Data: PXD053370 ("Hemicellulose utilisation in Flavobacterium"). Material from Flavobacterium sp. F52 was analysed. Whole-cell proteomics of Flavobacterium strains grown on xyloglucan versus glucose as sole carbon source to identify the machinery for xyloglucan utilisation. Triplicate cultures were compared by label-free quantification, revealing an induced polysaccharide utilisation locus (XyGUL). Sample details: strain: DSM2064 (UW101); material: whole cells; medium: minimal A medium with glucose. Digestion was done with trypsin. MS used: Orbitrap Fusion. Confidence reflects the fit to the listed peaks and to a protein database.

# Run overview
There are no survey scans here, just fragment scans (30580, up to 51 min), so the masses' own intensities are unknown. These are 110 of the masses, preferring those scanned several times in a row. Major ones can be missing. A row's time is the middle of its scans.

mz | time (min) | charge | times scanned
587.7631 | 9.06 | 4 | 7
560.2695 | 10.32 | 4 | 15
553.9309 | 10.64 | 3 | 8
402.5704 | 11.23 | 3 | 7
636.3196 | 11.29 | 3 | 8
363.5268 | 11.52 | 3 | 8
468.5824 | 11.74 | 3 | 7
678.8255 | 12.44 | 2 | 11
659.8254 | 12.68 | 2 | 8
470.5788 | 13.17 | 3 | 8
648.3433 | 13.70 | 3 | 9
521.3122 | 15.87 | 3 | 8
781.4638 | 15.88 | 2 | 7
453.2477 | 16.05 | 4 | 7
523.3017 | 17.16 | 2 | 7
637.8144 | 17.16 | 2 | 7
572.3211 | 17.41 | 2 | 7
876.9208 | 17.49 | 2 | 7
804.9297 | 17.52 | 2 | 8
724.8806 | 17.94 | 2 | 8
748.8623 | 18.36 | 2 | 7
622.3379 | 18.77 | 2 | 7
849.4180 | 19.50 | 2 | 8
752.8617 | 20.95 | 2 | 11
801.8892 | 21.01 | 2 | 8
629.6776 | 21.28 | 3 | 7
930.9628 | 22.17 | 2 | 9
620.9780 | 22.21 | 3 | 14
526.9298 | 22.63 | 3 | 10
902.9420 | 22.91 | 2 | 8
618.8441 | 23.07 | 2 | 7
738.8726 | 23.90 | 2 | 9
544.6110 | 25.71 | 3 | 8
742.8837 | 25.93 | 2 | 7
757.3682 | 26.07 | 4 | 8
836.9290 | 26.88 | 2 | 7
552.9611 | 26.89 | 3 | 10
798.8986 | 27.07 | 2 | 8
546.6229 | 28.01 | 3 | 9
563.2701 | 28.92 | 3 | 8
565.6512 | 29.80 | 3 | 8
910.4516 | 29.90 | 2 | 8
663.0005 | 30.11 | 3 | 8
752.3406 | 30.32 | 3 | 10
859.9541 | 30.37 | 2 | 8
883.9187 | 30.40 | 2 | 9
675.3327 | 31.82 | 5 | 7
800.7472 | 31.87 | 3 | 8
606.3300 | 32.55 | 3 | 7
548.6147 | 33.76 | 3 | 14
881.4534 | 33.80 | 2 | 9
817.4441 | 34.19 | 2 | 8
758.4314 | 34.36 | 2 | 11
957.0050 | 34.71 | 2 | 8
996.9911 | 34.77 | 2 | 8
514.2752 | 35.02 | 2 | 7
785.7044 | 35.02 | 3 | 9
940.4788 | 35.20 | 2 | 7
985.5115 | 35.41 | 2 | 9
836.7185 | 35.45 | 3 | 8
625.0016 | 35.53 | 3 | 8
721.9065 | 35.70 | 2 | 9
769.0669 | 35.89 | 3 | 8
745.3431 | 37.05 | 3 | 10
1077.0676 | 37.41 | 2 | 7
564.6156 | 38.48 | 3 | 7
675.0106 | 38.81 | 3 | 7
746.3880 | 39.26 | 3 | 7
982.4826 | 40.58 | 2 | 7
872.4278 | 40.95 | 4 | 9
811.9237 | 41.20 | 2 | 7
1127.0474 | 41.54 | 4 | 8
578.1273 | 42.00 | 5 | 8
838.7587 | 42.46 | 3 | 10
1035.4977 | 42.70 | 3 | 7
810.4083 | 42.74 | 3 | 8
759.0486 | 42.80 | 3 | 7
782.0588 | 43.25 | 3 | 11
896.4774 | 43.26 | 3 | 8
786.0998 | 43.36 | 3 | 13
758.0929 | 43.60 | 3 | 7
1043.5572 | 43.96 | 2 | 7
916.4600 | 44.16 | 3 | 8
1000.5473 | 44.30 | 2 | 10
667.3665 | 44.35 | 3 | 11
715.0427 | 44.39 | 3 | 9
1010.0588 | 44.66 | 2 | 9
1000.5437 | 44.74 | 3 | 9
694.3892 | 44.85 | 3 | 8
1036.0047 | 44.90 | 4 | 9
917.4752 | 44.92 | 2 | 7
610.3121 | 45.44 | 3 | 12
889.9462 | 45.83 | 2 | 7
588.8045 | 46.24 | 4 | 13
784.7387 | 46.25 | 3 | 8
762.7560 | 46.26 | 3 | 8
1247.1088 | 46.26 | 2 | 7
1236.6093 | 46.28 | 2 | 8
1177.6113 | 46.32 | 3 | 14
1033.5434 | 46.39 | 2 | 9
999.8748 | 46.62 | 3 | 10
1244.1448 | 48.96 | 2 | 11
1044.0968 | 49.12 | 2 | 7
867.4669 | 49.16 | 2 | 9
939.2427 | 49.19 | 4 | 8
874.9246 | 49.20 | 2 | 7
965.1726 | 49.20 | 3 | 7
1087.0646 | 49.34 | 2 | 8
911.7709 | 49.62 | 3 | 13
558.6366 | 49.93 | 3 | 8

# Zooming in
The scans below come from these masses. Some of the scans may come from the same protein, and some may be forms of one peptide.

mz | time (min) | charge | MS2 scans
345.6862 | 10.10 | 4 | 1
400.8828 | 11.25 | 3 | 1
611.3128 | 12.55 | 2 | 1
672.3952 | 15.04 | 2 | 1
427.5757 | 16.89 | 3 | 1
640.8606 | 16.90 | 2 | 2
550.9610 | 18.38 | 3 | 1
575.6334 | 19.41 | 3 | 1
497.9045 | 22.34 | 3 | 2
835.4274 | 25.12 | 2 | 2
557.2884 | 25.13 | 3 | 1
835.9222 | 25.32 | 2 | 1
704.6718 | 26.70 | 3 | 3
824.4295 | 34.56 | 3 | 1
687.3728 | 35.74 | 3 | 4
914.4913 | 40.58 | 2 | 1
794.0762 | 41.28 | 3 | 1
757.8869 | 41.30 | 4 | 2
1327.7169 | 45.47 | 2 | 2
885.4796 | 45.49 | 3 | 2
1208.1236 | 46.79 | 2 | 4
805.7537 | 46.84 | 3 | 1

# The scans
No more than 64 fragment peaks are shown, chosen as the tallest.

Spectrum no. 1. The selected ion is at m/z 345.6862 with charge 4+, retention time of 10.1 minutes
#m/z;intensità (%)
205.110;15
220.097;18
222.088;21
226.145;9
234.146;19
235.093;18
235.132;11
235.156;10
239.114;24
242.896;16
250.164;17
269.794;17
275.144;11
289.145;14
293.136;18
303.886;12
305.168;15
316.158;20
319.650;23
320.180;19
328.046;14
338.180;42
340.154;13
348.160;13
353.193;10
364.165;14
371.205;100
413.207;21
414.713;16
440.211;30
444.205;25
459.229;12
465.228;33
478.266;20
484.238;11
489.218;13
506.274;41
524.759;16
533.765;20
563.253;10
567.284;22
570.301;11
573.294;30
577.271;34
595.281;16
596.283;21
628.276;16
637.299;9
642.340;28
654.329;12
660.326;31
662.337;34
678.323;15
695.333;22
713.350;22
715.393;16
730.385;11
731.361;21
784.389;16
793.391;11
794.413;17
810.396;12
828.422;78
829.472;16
Top hit: TIVTHPASTTHSK
Assignment confidence: confident
From: O-succinylhomoserine sulfhydrylase (metZ, A0A444W336, Flavobacterium anhuiense)
Labelled peaks: y3 = 371.21, y8 = 828.42, int(VTH) = 338.18, y6 = 660.33, y5 = 573.29, y7-H2O = 713.35, y7 = 731.36, y10 2+ = 533.77, y2 = 234.15, y10-H2O 2+ = 524.76, y8 2+ = 414.71, int(PASTTH) = 595.28, y8-H2O = 810.40, y3-H2O = 353.19

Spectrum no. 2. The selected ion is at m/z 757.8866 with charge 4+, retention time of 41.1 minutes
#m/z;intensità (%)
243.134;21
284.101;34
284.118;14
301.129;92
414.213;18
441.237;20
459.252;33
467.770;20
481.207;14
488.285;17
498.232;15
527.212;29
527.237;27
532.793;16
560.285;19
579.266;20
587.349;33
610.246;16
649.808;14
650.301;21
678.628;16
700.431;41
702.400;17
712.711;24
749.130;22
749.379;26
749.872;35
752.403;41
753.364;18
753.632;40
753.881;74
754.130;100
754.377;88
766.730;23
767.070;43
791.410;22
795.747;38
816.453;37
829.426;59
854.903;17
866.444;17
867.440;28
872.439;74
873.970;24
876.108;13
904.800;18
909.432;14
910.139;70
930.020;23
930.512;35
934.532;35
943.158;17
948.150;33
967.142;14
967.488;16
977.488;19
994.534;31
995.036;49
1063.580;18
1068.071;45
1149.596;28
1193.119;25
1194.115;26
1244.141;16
Top hit: WNIETSYFEINKPETIESFIKPNTK
Assignment confidence: confident
From: O-succinylhomoserine sulfhydrylase (metZ, A0A444W336, Flavobacterium anhuiense)
Labelled peaks: prec-NH3 4+ 2nd isotope = 754.13, b2 = 301.13, prec-NH3 4+ 3rd isotope = 754.38, y22 3+ = 872.44, prec-NH3 4+ isotope = 753.88, y23 3+ = 910.14, y21 3+ = 829.43, y17 2+ isotope = 995.04, y18 2+ = 1068.07, y19 3+ isotope = 767.07, y6 = 700.43, y13 2+ = 752.40, prec-NH3 4+ = 753.63, y20 3+ = 795.75, y14 2+ = 816.45, y8 = 934.53, b2-NH3 = 284.10, y24 3+ = 948.15, y5 = 587.35, y4 = 459.25, y17 2+ = 994.53, int(SYFE) = 527.21, y19 2+ = 1149.60, y20 2+ = 1193.12, y19 3+ = 766.73, y16 2+ = 930.02, int(IE) = 243.13, y8 2+ = 467.77, y4-H2O = 441.24, b3 = 414.21, y9 = 1063.58

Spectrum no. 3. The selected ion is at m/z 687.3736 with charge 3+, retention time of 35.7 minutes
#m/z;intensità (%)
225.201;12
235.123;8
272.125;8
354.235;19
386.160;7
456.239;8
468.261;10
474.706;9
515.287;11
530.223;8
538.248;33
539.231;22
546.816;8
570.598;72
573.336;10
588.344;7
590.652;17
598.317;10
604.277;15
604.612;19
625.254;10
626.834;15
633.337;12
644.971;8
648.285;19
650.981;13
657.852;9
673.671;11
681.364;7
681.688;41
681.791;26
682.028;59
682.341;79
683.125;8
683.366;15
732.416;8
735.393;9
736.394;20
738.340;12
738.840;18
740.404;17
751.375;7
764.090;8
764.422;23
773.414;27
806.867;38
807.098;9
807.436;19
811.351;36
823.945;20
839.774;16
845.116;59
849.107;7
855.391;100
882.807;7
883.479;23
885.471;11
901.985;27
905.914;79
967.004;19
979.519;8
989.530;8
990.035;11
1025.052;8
Top hit: KEGVTPQEVIDKYDGIIR
Assignment confidence: fairly confident
Labelled peaks: prec-NH3 3+ isotope = 682.03, prec-NH3 3+ = 681.69, y13 2+ = 773.41, y16 2+ = 901.99, y13-H2O 2+ = 764.42, y6 = 736.39, y14 2+ = 823.95, b7 = 740.40, b5 = 515.29, y5 = 573.34, b13-H2O 2+ = 735.39, y9 2+ = 546.82, y8 = 979.52, prec-H2O 3+ = 681.36

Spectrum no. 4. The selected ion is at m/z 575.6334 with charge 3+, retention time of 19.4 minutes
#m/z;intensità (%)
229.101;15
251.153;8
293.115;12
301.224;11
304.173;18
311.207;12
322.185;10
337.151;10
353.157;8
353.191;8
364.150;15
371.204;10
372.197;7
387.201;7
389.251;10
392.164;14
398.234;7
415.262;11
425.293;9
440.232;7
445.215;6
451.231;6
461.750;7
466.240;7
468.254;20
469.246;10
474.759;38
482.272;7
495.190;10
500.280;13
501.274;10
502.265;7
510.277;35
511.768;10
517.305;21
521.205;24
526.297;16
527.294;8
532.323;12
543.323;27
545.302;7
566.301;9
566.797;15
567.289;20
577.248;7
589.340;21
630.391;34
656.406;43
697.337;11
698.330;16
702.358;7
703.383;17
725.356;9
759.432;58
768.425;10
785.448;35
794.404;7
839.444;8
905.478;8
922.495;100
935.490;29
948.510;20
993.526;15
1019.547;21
Top hit: HLAPIGNSPLENHTPK
Assignment confidence: fairly confident
Labelled peaks: y8 = 935.49, b6 = 589.34, y8 2+ = 468.25, b3-H2O = 304.17, b7 = 703.38, b5 = 532.32, b3 = 322.19, y9 2+ = 511.77, y6 = 725.36, b2 = 251.15, b8-NH3 2+ = 387.20, y4 = 482.27, y13 2+ = 702.36

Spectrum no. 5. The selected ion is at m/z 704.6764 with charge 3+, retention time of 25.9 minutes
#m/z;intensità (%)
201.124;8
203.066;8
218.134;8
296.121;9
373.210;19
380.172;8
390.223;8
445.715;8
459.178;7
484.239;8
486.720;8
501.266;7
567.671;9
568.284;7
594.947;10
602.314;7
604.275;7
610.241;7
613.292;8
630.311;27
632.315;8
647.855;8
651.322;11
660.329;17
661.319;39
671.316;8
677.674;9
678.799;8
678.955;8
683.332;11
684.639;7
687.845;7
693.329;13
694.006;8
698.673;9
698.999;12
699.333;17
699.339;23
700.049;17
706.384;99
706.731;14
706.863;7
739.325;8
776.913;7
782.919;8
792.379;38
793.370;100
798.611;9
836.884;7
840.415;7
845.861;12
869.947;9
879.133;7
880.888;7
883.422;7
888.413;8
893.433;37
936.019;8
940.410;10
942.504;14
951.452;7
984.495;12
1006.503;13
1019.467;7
Top hit: KGSDELYPESITYQQPEK
Assignment confidence: confident
Labelled peaks: b7 = 793.37, y6 = 792.38, y7 = 893.43, b6 = 630.31, prec-NH3 3+ isotope = 699.34, y3 = 373.21, y11 2+ = 660.33, prec-NH3 3+ isotope = 699.33, y8 = 1006.50, prec-NH3 3+ = 699.00, y11-H2O 2+ = 651.32, prec-H2O 3+ = 698.67, y4-NH3 = 484.24, b6-NH3 = 613.29, b8 2+ = 445.72, y4 = 501.27, a6 = 602.31, b9 = 1019.47

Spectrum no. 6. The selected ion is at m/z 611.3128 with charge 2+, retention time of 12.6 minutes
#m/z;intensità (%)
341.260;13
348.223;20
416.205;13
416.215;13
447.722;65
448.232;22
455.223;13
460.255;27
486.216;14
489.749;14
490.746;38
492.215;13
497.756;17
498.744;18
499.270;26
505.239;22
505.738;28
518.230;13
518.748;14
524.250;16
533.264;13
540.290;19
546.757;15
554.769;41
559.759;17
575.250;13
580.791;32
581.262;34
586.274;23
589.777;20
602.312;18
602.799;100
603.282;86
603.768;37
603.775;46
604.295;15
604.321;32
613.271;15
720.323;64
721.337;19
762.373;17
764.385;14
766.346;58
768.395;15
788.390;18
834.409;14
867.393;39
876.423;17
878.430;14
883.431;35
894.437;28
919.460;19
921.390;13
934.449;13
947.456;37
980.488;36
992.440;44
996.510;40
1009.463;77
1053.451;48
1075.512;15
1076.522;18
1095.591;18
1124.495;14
Top hit: IVDYRDNAQK
Assignment confidence: confident
From: Periplasmic chaperone for outer membrane proteins Skp (SAMN02927916_0204, A0ABY0M591, Flavobacterium anhuiense)
Labelled peaks: prec-NH3 2+ = 602.80, y8 = 1009.46, y7 2+ = 447.72, y8-NH3 = 992.44, y9 2+ = 554.77, b8 = 947.46, y7 = 894.44, y8 2+ isotope = 505.74, y8 2+ = 505.24, a8 = 919.46, b9 isotope = 1076.52, prec-H2O 2+ = 602.31, b6 = 762.37, b7 = 876.42, b9 = 1075.51
Likely interfering peptide: VAGETYNENAR, 2+, precursor 612.28. Ions: y5 = 603.28, y6 = 766.35, y7 = 867.39, y9 = 1053.45, y10 = 1124.50

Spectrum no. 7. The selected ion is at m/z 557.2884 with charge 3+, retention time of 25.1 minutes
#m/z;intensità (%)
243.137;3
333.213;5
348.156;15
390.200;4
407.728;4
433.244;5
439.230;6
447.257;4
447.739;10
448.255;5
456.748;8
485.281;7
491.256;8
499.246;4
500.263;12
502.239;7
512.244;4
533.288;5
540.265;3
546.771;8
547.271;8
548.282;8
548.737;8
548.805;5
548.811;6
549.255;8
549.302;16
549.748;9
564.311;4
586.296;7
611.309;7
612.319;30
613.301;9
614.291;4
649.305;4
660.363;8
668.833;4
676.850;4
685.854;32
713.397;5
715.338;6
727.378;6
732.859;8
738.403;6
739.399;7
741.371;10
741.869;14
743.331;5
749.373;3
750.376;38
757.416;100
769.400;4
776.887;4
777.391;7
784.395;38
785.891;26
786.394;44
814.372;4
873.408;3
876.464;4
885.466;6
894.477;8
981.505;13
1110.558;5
Top hit: VAEFLESHPNVNSVK
Assignment confidence: confident
From: O-succinylhomoserine sulfhydrylase (metZ, A0A444W336, Flavobacterium anhuiense)
Labelled peaks: y7 = 757.42, y14 2+ isotope = 786.39, y13 2+ = 750.38, y12 2+ = 685.85, y11 2+ = 612.32, y14 2+ = 785.89, int(AEF) = 348.16, y13-NH3 2+ = 741.87, y9 = 981.51, y8 2+ = 447.74, y13-H2O 2+ = 741.37, y10-NH3 2+ = 547.27, y10-H2O 2+ = 546.77, y8 = 894.48, y9 2+ = 491.26, y6 = 660.36, int(PNVNSV) = 611.31, y7-H2O = 739.40, y14-H2O 2+ isotope = 777.39, y8-NH3 2+ = 439.23, y10 = 1110.56, y3 = 333.21, y4 = 447.26, int(EFL) = 390.20, int(PNVNS) = 512.24, y8-H2O = 876.46, y14-H2O 2+ = 776.89, y12-H2O 2+ = 676.85

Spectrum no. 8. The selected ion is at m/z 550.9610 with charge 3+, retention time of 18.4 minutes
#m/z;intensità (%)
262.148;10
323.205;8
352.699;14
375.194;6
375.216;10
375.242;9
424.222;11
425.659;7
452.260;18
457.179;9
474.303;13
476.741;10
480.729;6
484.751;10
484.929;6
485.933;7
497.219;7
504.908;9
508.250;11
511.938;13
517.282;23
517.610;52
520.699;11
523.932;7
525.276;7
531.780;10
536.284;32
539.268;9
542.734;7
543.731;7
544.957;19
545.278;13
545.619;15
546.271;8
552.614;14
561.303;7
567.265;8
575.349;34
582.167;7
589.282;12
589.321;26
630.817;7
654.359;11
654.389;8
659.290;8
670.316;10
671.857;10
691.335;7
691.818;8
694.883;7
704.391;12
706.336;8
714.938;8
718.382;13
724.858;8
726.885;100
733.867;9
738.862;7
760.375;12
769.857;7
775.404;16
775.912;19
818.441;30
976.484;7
Top hit: TPPRHPFNETVLSR
Assignment confidence: confident
Labelled peaks: y12 2+ = 726.89, y5 = 575.35, y7 = 818.44, b5 = 589.32, y13 2+ isotope = 775.91, prec-H2O 3+ = 544.96, b4 = 452.26, y13 2+ = 775.40, y6 2+ = 352.70, y12-NH3 2+ = 718.38, prec-NH3 3+ = 545.28, y4 = 474.30, b10 2+ = 589.28, y6 = 704.39, y2 = 262.15, y9 2+ = 531.78, y12 3+ = 484.93

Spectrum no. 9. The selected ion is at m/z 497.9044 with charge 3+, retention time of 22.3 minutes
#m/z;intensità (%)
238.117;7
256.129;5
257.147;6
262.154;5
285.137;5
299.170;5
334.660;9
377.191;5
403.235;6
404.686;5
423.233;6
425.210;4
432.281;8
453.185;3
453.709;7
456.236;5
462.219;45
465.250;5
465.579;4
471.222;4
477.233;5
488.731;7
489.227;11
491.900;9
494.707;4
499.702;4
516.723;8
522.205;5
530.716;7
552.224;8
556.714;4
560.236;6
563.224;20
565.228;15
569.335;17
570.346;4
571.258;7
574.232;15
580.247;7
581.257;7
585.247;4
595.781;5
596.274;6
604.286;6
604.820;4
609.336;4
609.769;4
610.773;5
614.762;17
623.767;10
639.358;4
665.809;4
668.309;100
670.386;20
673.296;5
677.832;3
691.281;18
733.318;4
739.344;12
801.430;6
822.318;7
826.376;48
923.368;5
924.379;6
Top hit: HFYDQMTHSVVK
Assignment confidence: confident
From: LETM1-like protein (BB050_02838, A0AAC9D0X3, Flavobacterium anhuiense)
Labelled peaks: y6 = 670.39, b4 = 563.22, b5 = 691.28, y5 = 569.34, b10-H2O 2+ = 614.76, b9 2+ = 574.23, b9-H2O 2+ = 565.23, b10 2+ = 623.77, prec-H2O 3+ = 491.90, y4 = 432.28, b8 2+ = 530.72, b6 = 822.32, y10 2+ = 604.29, y7 = 801.43, int(HSVV) = 423.23, b7 isotope = 924.38, y10-NH3 2+ = 595.78, b2 = 285.14, y8 2+ = 465.25, b11 2+ = 673.30, b7 = 923.37, b8-NH3 2+ = 522.21, y8-H2O 2+ = 456.24, int(THSV) = 425.21, y11 2+ = 677.83, b7-H2O 2+ = 453.19

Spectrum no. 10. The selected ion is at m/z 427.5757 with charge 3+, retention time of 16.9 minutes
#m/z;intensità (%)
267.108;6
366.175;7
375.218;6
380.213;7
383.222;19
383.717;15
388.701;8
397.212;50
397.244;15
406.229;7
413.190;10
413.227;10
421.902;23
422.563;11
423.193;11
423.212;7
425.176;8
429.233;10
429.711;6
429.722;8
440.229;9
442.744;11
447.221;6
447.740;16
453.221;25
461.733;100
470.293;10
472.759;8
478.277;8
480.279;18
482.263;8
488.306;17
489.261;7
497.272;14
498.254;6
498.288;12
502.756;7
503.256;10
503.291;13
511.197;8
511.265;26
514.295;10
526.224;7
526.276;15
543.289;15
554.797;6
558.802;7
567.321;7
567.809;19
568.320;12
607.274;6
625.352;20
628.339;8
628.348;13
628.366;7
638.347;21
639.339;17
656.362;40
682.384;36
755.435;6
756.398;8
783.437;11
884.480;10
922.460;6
Top hit: FGAHLVIHSATK
Assignment confidence: confident
From: O-succinylhomoserine sulfhydrylase (metZ, A0A444W336, Flavobacterium anhuiense)
Labelled peaks: y6 = 656.36, prec-NH3 3+ = 421.90, b6 = 625.35, b11 2+ = 567.81, y6-NH3 = 639.34, y5 = 543.29, b5 = 526.28, y9 2+ = 503.29, b4 = 413.19, b9-H2O 2+ = 472.76, y4 = 406.23, b11-H2O 2+ = 558.80, y11 2+ = 567.32, y7 = 755.44

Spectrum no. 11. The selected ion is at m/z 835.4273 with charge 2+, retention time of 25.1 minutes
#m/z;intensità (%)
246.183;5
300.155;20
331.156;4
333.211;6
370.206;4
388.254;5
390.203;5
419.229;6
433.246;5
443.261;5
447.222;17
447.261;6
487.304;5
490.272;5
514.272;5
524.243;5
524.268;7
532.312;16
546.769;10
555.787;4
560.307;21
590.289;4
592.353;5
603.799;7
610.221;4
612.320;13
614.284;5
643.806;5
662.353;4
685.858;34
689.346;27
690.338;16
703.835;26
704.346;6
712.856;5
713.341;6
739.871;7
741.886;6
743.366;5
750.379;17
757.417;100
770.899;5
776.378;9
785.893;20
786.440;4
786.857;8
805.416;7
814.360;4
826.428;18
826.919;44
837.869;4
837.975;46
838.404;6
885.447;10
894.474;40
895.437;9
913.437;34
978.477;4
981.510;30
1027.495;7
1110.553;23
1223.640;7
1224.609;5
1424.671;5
The same neutral mass as scan 7, in a different charge state and at about the same time. Shared peaks include that scan's y7, y8, y9, y10, y11 2+, y12 2+, y13 2+ and y14 2+.
Top hit: VAEFLESHPNVNSVK
Assignment confidence: confident
From: O-succinylhomoserine sulfhydrylase (metZ, A0A444W336, Flavobacterium anhuiense)
Labelled peaks: y7 = 757.42, prec-NH3 2+ = 826.92, y8 = 894.47, b8 = 913.44, y12 2+ = 685.86, y9 = 981.51, b6 = 689.35, b13-H2O 2+ = 703.84, y10 = 1110.55, b5 = 560.31, y14 2+ = 785.89, b3 = 300.16, prec-H2O 2+ = 826.43, b4 = 447.22, y13 2+ = 750.38, a5 = 532.31, y11 2+ = 612.32, y10-H2O 2+ = 546.77, a8 = 885.45, b7 = 776.38, b8-H2O = 895.44, b11-NH3 2+ = 603.80, y11 = 1223.64, y4 = 447.26, y3 = 333.21, a4 = 419.23, int(EFL) = 390.20, b13 2+ = 712.86, y2 = 246.18, b13 = 1424.67, y7-H2O 2+ = 370.21, y10 2+ = 555.79

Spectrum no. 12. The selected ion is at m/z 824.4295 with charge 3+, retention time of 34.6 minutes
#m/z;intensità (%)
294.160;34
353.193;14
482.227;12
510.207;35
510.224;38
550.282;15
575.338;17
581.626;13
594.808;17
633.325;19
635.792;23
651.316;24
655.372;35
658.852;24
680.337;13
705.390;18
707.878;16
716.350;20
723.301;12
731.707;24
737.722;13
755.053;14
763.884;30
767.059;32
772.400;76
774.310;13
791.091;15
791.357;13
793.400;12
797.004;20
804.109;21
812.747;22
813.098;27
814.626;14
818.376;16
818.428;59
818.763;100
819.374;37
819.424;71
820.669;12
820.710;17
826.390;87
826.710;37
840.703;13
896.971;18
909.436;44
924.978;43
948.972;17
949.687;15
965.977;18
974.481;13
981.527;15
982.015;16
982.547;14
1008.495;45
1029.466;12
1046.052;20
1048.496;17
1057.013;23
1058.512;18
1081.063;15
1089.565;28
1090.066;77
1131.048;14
Top hit: GVHSELGTLNFKQDQLESELVK
Assignment confidence: confident
Labelled peaks: prec-NH3 3+ = 818.76, y20 3+ = 772.40, prec-H2O 3+ = 818.43, b10 = 1008.50, y16 2+ = 924.98, b5 = 510.22, b3 = 294.16, b14 2+ = 763.88, y19 2+ = 1089.57, y11 2+ = 658.85, b19 2+ = 1057.01, y18 2+ = 1046.05, b12-H2O 2+ = 633.33, y5 = 575.34, y10 2+ = 594.81, b17 2+ = 948.97, b19-NH3 2+ = 1048.50, y17 2+ = 981.53, y19-NH3 2+ = 1081.06, b7 = 680.34

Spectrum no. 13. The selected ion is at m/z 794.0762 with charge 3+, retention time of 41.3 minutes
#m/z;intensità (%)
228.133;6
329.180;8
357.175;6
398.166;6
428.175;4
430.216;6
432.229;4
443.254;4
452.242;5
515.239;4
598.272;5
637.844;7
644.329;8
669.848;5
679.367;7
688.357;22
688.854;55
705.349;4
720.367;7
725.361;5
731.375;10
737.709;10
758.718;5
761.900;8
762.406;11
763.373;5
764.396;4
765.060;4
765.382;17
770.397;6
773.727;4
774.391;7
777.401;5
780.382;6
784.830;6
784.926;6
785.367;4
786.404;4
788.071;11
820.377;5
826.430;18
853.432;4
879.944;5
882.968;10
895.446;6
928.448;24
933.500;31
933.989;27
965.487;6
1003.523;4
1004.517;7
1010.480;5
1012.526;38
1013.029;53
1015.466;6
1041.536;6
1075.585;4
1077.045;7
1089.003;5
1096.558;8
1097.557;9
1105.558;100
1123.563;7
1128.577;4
Top hit: AVGEGTTLEALSKLDTDNLFASK
Assignment confidence: confident
Labelled peaks: y21 2+ = 1105.56, y19 2+ isotope = 1013.03, y19 2+ = 1012.53, y17 2+ = 933.50, y15 2+ = 826.43, prec-H2O 3+ = 788.07, y14 2+ isotope = 762.41, y16 2+ = 882.97, y14 2+ = 761.90, a4 = 329.18, y21-H2O 2+ = 1096.56, y6 = 679.37, y20 2+ = 1077.05, y10 = 1123.56, b3 = 228.13, y22 3+ = 770.40, y8 = 895.45, b4 = 357.18, b16-H2O 2+ = 784.93, y4 = 452.24, y12 2+ = 669.85, b7-H2O = 598.27, y9 = 1010.48, y19-H2O 2+ = 1003.52, b6 = 515.24

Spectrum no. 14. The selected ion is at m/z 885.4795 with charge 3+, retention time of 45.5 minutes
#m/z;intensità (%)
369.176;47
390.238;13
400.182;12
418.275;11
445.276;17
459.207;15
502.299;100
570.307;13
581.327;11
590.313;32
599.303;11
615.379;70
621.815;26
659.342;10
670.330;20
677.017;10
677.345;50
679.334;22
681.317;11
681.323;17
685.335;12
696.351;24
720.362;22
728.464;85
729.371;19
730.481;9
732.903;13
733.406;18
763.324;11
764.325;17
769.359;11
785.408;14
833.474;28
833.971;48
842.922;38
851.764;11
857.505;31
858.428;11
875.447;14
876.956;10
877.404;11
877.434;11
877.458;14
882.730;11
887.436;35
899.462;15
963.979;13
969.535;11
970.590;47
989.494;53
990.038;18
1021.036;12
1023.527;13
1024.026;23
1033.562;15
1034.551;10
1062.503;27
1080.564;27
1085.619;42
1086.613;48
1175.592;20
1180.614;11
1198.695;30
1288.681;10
Top hit: ILYAESPTNPGVDVIDLELLGNIAK
Assignment confidence: confident
From: O-succinylhomoserine sulfhydrylase (metZ, A0A444W336, Flavobacterium anhuiense)
Labelled peaks: y5 = 502.30, y7 = 728.46, y6 = 615.38, b9 = 989.49, b6 = 677.35, y10 isotope = 1086.61, y16 2+ isotope = 833.97, int(PGVD) = 369.18, y9 = 970.59, y10 = 1085.62, b5 = 590.31, y8 = 857.51, y11 = 1198.70, y16 2+ = 833.47, y4 = 445.28, b8 = 875.45, b3 = 390.24, int(SPTN) = 400.18, int(PGVDVI) = 581.33, b6-H2O = 659.34

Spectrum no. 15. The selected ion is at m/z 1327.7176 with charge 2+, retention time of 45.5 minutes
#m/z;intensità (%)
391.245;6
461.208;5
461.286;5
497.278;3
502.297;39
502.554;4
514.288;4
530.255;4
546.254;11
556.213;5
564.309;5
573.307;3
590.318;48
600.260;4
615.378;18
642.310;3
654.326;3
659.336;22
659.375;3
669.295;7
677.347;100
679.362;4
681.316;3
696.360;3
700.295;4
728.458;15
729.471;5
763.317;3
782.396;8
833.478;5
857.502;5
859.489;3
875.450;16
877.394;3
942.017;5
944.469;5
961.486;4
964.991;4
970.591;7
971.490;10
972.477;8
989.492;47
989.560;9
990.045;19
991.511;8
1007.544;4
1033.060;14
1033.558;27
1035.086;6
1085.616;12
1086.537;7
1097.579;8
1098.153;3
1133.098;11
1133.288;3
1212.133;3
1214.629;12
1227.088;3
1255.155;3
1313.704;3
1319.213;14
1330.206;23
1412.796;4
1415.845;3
Same neutral mass as scan 14, at another charge and at about the same time. Recurring here: scan 14's b9, y5, y6, y7, y8, y9, y10 and y16 2+.
Top hit: ILYAESPTNPGVDVIDLELLGNIAK
Assignment confidence: confident
From: O-succinylhomoserine sulfhydrylase (metZ, A0A444W336, Flavobacterium anhuiense)
Labelled peaks: b6 = 677.35, b5 = 590.32, b9 = 989.49, y5 = 502.30, y20 2+ isotope = 1033.56, b6-H2O = 659.34, y6 = 615.38, b8 = 875.45, y7 = 728.46, prec-NH3 2+ = 1319.21, y20 2+ = 1033.06, y23 2+ = 1214.63, y10 = 1085.62, y22 2+ = 1133.10, b9-H2O = 971.49, y21 2+ = 1097.58, y9 = 970.59, b10 = 1086.54, y8 = 857.50, y16 2+ = 833.48, y13 = 1412.80

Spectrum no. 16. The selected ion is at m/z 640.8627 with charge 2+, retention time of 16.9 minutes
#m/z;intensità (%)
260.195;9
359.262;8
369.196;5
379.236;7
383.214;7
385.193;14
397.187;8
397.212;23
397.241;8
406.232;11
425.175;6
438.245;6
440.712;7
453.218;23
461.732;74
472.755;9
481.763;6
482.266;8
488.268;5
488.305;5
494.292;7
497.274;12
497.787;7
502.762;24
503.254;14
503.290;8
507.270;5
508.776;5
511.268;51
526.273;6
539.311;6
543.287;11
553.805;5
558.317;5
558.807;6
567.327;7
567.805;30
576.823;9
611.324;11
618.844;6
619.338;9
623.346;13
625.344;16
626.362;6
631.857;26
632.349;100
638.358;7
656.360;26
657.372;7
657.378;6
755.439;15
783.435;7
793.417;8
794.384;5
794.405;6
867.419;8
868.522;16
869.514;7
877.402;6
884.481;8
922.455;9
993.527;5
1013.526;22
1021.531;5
The same neutral mass as scan 10, at another charge and at about the same time. Recurring here: that scan's b6, b11 2+, y4, y5, y6, y7, y9 2+ and y11 2+.
Top hit: FGAHLVIHSATK
Assignment confidence: fairly confident
From: O-succinylhomoserine sulfhydrylase (metZ, A0A444W336, Flavobacterium anhuiense)
Labelled peaks: prec-NH3 2+ = 632.35, b11 2+ = 567.81, prec-H2O 2+ = 631.86, y6 = 656.36, b6 = 625.34, y8 = 868.52, y7 = 755.44, y4 = 406.23, y5 = 543.29, b9-H2O 2+ = 472.76, y9 2+ = 503.29, y11 2+ = 567.33, y6-H2O = 638.36, y9-H2O 2+ = 494.29, b8 2+ = 438.25, b5 = 526.27, b9 2+ = 481.76, b11-H2O 2+ = 558.81, y11-H2O 2+ = 558.32

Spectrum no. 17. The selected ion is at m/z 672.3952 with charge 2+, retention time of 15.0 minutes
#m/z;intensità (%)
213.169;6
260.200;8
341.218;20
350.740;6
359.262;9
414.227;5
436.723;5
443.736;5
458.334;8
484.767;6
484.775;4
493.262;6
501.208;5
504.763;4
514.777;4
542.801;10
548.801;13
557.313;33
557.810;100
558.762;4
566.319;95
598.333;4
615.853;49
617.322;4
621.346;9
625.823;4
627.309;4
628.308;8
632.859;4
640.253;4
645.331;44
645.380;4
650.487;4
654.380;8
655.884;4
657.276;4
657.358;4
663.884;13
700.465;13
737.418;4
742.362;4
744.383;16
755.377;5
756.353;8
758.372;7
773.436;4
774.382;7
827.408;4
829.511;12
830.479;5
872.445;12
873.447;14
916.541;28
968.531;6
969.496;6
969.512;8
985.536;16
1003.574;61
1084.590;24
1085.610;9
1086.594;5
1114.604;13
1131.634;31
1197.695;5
Top hit: LVQSSENKVVIK
Assignment confidence: confident
Labelled peaks: y10-NH3 2+ = 557.81, y10 2+ = 566.32, y9 = 1003.57, y11 2+ = 615.85, y10-H2O 2+ = 557.31, y10 = 1131.63, y8 = 916.54, b10 = 1084.59, b3 = 341.22, b9 = 985.54, y10-NH3 = 1114.60, y6 = 700.47, prec-NH3 2+ = 663.88, y7 = 829.51, b10 2+ = 542.80, y3 = 359.26, y2 = 260.20, y4 = 458.33, b7 = 758.37, y6 2+ = 350.74, b9 2+ = 493.26, b8 2+ = 443.74, b11 = 1197.70, b6-NH3 = 627.31

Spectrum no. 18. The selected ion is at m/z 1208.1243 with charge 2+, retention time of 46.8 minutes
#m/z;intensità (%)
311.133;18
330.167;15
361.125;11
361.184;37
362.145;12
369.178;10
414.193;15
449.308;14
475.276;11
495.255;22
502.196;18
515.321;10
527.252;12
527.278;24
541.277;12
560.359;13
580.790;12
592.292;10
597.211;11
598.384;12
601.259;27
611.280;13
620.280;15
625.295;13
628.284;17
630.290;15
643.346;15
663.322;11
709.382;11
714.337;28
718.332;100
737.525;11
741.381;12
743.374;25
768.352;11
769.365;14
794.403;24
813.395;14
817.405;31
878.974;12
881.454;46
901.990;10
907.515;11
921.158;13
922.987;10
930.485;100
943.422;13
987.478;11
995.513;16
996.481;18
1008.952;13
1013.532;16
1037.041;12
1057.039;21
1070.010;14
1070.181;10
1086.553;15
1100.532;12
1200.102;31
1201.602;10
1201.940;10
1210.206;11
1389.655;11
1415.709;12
Top hit: NIDALSQASLMDLILVDEIGER
Assignment confidence: fairly confident
Labelled peaks: y8 = 930.49, y6 = 718.33, y3 = 361.18, y7 = 817.41, b5 = 527.28, b10-NH3 = 996.48, b10 = 1013.53, b10-H2O = 995.51, b4 = 414.19, b8 = 813.40, y19 2+ = 1037.04

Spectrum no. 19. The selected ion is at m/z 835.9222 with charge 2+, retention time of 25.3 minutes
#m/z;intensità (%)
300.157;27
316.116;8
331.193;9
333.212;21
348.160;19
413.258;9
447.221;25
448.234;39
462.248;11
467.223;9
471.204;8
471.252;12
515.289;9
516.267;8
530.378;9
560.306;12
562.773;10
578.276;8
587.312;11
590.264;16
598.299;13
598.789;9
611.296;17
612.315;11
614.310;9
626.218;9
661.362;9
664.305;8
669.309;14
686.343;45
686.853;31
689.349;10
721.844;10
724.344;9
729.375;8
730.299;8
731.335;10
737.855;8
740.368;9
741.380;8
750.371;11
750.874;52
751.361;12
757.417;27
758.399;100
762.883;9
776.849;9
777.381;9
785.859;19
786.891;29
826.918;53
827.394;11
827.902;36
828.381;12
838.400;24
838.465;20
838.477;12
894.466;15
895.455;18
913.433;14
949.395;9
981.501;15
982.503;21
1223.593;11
Relative to scan 7, this peptide measures about 0.99 Da heavier. Recurring here: that scan's y3. Shifted by that mass: scan 7's y4 to 448.23, y6 to 661.36, y7 to 758.40, y8 to 895.46, y9 to 982.50.
Top hit: VAEFLESHPNVN(+0.98)SVK
Assignment confidence: confident
From: O-succinylhomoserine sulfhydrylase (metZ, A0A444W336, Flavobacterium anhuiense)
Labelled peaks: y7 = 758.40, prec-H2O 2+ = 826.92, y13 2+ = 750.87, y12 2+ = 686.34, y4 = 448.23, b3 = 300.16, b4 = 447.22, y9 = 982.50, y3 = 333.21, y8 = 895.46, b8 = 913.43, b5 = 560.31, prec-NH3 2+ = 827.39, b11 = 1223.59, b11 2+ = 612.32, b10 2+ = 562.77, b6 = 689.35, y6 = 661.36, y14-H2O 2+ = 777.38, int(LESH) = 467.22, b14 2+ = 762.88, y7-NH3 = 741.38

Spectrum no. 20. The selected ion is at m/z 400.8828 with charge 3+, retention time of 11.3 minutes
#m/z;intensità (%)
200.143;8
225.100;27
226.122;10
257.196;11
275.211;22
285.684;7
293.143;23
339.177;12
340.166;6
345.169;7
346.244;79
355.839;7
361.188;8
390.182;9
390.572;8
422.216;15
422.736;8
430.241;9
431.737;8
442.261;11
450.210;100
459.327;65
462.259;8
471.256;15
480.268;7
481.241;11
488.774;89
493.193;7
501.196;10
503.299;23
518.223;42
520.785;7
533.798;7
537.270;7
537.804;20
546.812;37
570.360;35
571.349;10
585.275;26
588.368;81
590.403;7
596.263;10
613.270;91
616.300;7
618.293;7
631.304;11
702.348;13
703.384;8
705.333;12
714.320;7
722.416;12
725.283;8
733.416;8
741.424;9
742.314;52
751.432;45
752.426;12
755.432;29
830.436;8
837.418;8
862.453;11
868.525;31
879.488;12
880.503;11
Top hit: SHPQYEIAKK
Assignment confidence: confident
From: O-succinylhomoserine sulfhydrylase (metZ, A0A444W336, Flavobacterium anhuiense)
Labelled peaks: b4 = 450.21, b5 = 613.27, y8 2+ = 488.77, y5 = 588.37, y3 = 346.24, y4 = 459.33, b6 = 742.31, y6 = 751.43, int(PQYE) = 518.22, y5-H2O = 570.36, b2 = 225.10, a5 = 585.28, y2 = 275.21, a4 = 422.22, int(PQYEIA) = 702.35, y7 = 879.49, y7-NH3 = 862.45, int(PQYEI) = 631.30, y2-H2O = 257.20, y5-NH3 = 571.35, b6-NH3 = 725.28, y7-NH3 2+ = 431.74, y6-H2O = 733.42, y8-NH3 2+ = 480.27, a6 = 714.32, y5-H2O 2+ = 285.68

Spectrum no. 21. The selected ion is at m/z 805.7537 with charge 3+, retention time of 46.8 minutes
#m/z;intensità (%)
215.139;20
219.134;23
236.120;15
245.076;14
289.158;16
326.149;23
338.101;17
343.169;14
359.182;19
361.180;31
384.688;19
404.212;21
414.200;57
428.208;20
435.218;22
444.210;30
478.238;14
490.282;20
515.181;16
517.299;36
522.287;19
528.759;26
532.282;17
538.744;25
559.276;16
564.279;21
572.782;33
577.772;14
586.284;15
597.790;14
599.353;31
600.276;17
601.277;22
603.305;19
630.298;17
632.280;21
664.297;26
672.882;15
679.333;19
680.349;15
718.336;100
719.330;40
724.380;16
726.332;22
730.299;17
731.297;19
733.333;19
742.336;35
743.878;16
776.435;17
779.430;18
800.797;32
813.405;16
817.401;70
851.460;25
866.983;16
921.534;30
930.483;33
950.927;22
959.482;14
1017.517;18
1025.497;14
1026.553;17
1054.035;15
Same neutral mass as scan 18, at another charge and at about the same time. Recurring here: scan 18's b4, b8, y3, y6, y7 and y8.
Top hit: NIDALSQASLMDLILVDEIGER
Assignment confidence: fairly confident
Labelled peaks: y6 = 718.34, y7 = 817.40, b4 = 414.20, y8 = 930.48, y3 = 361.18, y9 2+ = 522.29, y5 = 603.31, b8 = 813.41, y5-NH3 = 586.28, y3-H2O = 343.17

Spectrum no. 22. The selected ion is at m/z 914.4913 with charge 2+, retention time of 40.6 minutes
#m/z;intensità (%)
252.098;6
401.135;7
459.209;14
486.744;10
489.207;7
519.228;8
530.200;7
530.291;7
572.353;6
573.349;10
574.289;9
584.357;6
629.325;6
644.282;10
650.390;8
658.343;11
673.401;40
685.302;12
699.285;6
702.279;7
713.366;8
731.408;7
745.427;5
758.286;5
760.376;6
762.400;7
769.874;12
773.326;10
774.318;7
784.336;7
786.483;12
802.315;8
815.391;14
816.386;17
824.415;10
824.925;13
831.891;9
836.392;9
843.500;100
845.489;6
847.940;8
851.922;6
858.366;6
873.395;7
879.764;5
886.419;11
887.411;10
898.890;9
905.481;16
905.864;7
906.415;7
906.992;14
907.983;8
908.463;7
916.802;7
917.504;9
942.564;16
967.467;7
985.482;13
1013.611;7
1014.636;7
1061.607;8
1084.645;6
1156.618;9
Top hit: LSEEDQLAVGITQGLVR
Assignment confidence: fairly confident
From: O-succinylhomoserine sulfhydrylase (metZ, A0A444W336, Flavobacterium anhuiense)
Labelled peaks: y8 = 843.50, y6 = 673.40, prec-H2O 2+ = 905.48, y9 = 942.56, b4 = 459.21, b9 = 985.48, y7 = 786.48, b8 = 886.42, b9-H2O = 967.47, y10 = 1013.61, y5 = 572.35

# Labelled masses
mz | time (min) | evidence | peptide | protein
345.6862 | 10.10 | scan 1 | TIVTHPASTTHSK | metZ
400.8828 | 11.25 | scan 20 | SHPQYEIAKK | metZ
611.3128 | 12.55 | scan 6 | IVDYRDNAQK | Periplasmic chaperone for outer membrane proteins Skp (A0ABY0M591)
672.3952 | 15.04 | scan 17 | LVQSSENKVVIK | -
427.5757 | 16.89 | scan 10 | FGAHLVIHSATK | metZ
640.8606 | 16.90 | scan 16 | FGAHLVIHSATK | metZ
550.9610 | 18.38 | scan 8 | TPPRHPFNETVLSR | -
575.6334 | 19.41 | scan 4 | HLAPIGNSPLENHTPK | -
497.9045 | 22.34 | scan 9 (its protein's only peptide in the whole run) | HFYDQMTHSVVK | LETM1-like protein (A0AAC9D0X3) (rests on one peptide)
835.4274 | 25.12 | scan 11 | VAEFLESHPNVNSVK | metZ
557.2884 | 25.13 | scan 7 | VAEFLESHPNVNSVK | metZ
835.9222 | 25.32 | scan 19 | VAEFLESHPNVN(+0.98)SVK | metZ
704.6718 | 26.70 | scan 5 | KGSDELYPESITYQQPEK | -
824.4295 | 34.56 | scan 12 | GVHSELGTLNFKQDQLESELVK | -
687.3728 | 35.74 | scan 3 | KEGVTPQEVIDKYDGIIR | -
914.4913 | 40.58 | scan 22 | LSEEDQLAVGITQGLVR | metZ
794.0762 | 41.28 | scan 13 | AVGEGTTLEALSKLDTDNLFASK | -
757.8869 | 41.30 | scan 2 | WNIETSYFEINKPETIESFIKPNTK | metZ
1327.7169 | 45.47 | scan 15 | ILYAESPTNPGVDVIDLELLGNIAK | metZ
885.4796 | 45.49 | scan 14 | ILYAESPTNPGVDVIDLELLGNIAK | metZ
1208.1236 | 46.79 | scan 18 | NIDALSQASLMDLILVDEIGER | -
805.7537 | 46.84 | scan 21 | NIDALSQASLMDLILVDEIGER | -

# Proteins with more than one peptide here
- Scans 1, 2, 7, 10, 11, 14, 15, 16, 19, 20 and 22: 7 peptides of O-succinylhomoserine sulfhydrylase (metZ, A0A444W336, Flavobacterium anhuiense). These scans cover residues 125-174, 197-208, 271-285, 291-300 and 341-370 of its 390 residues.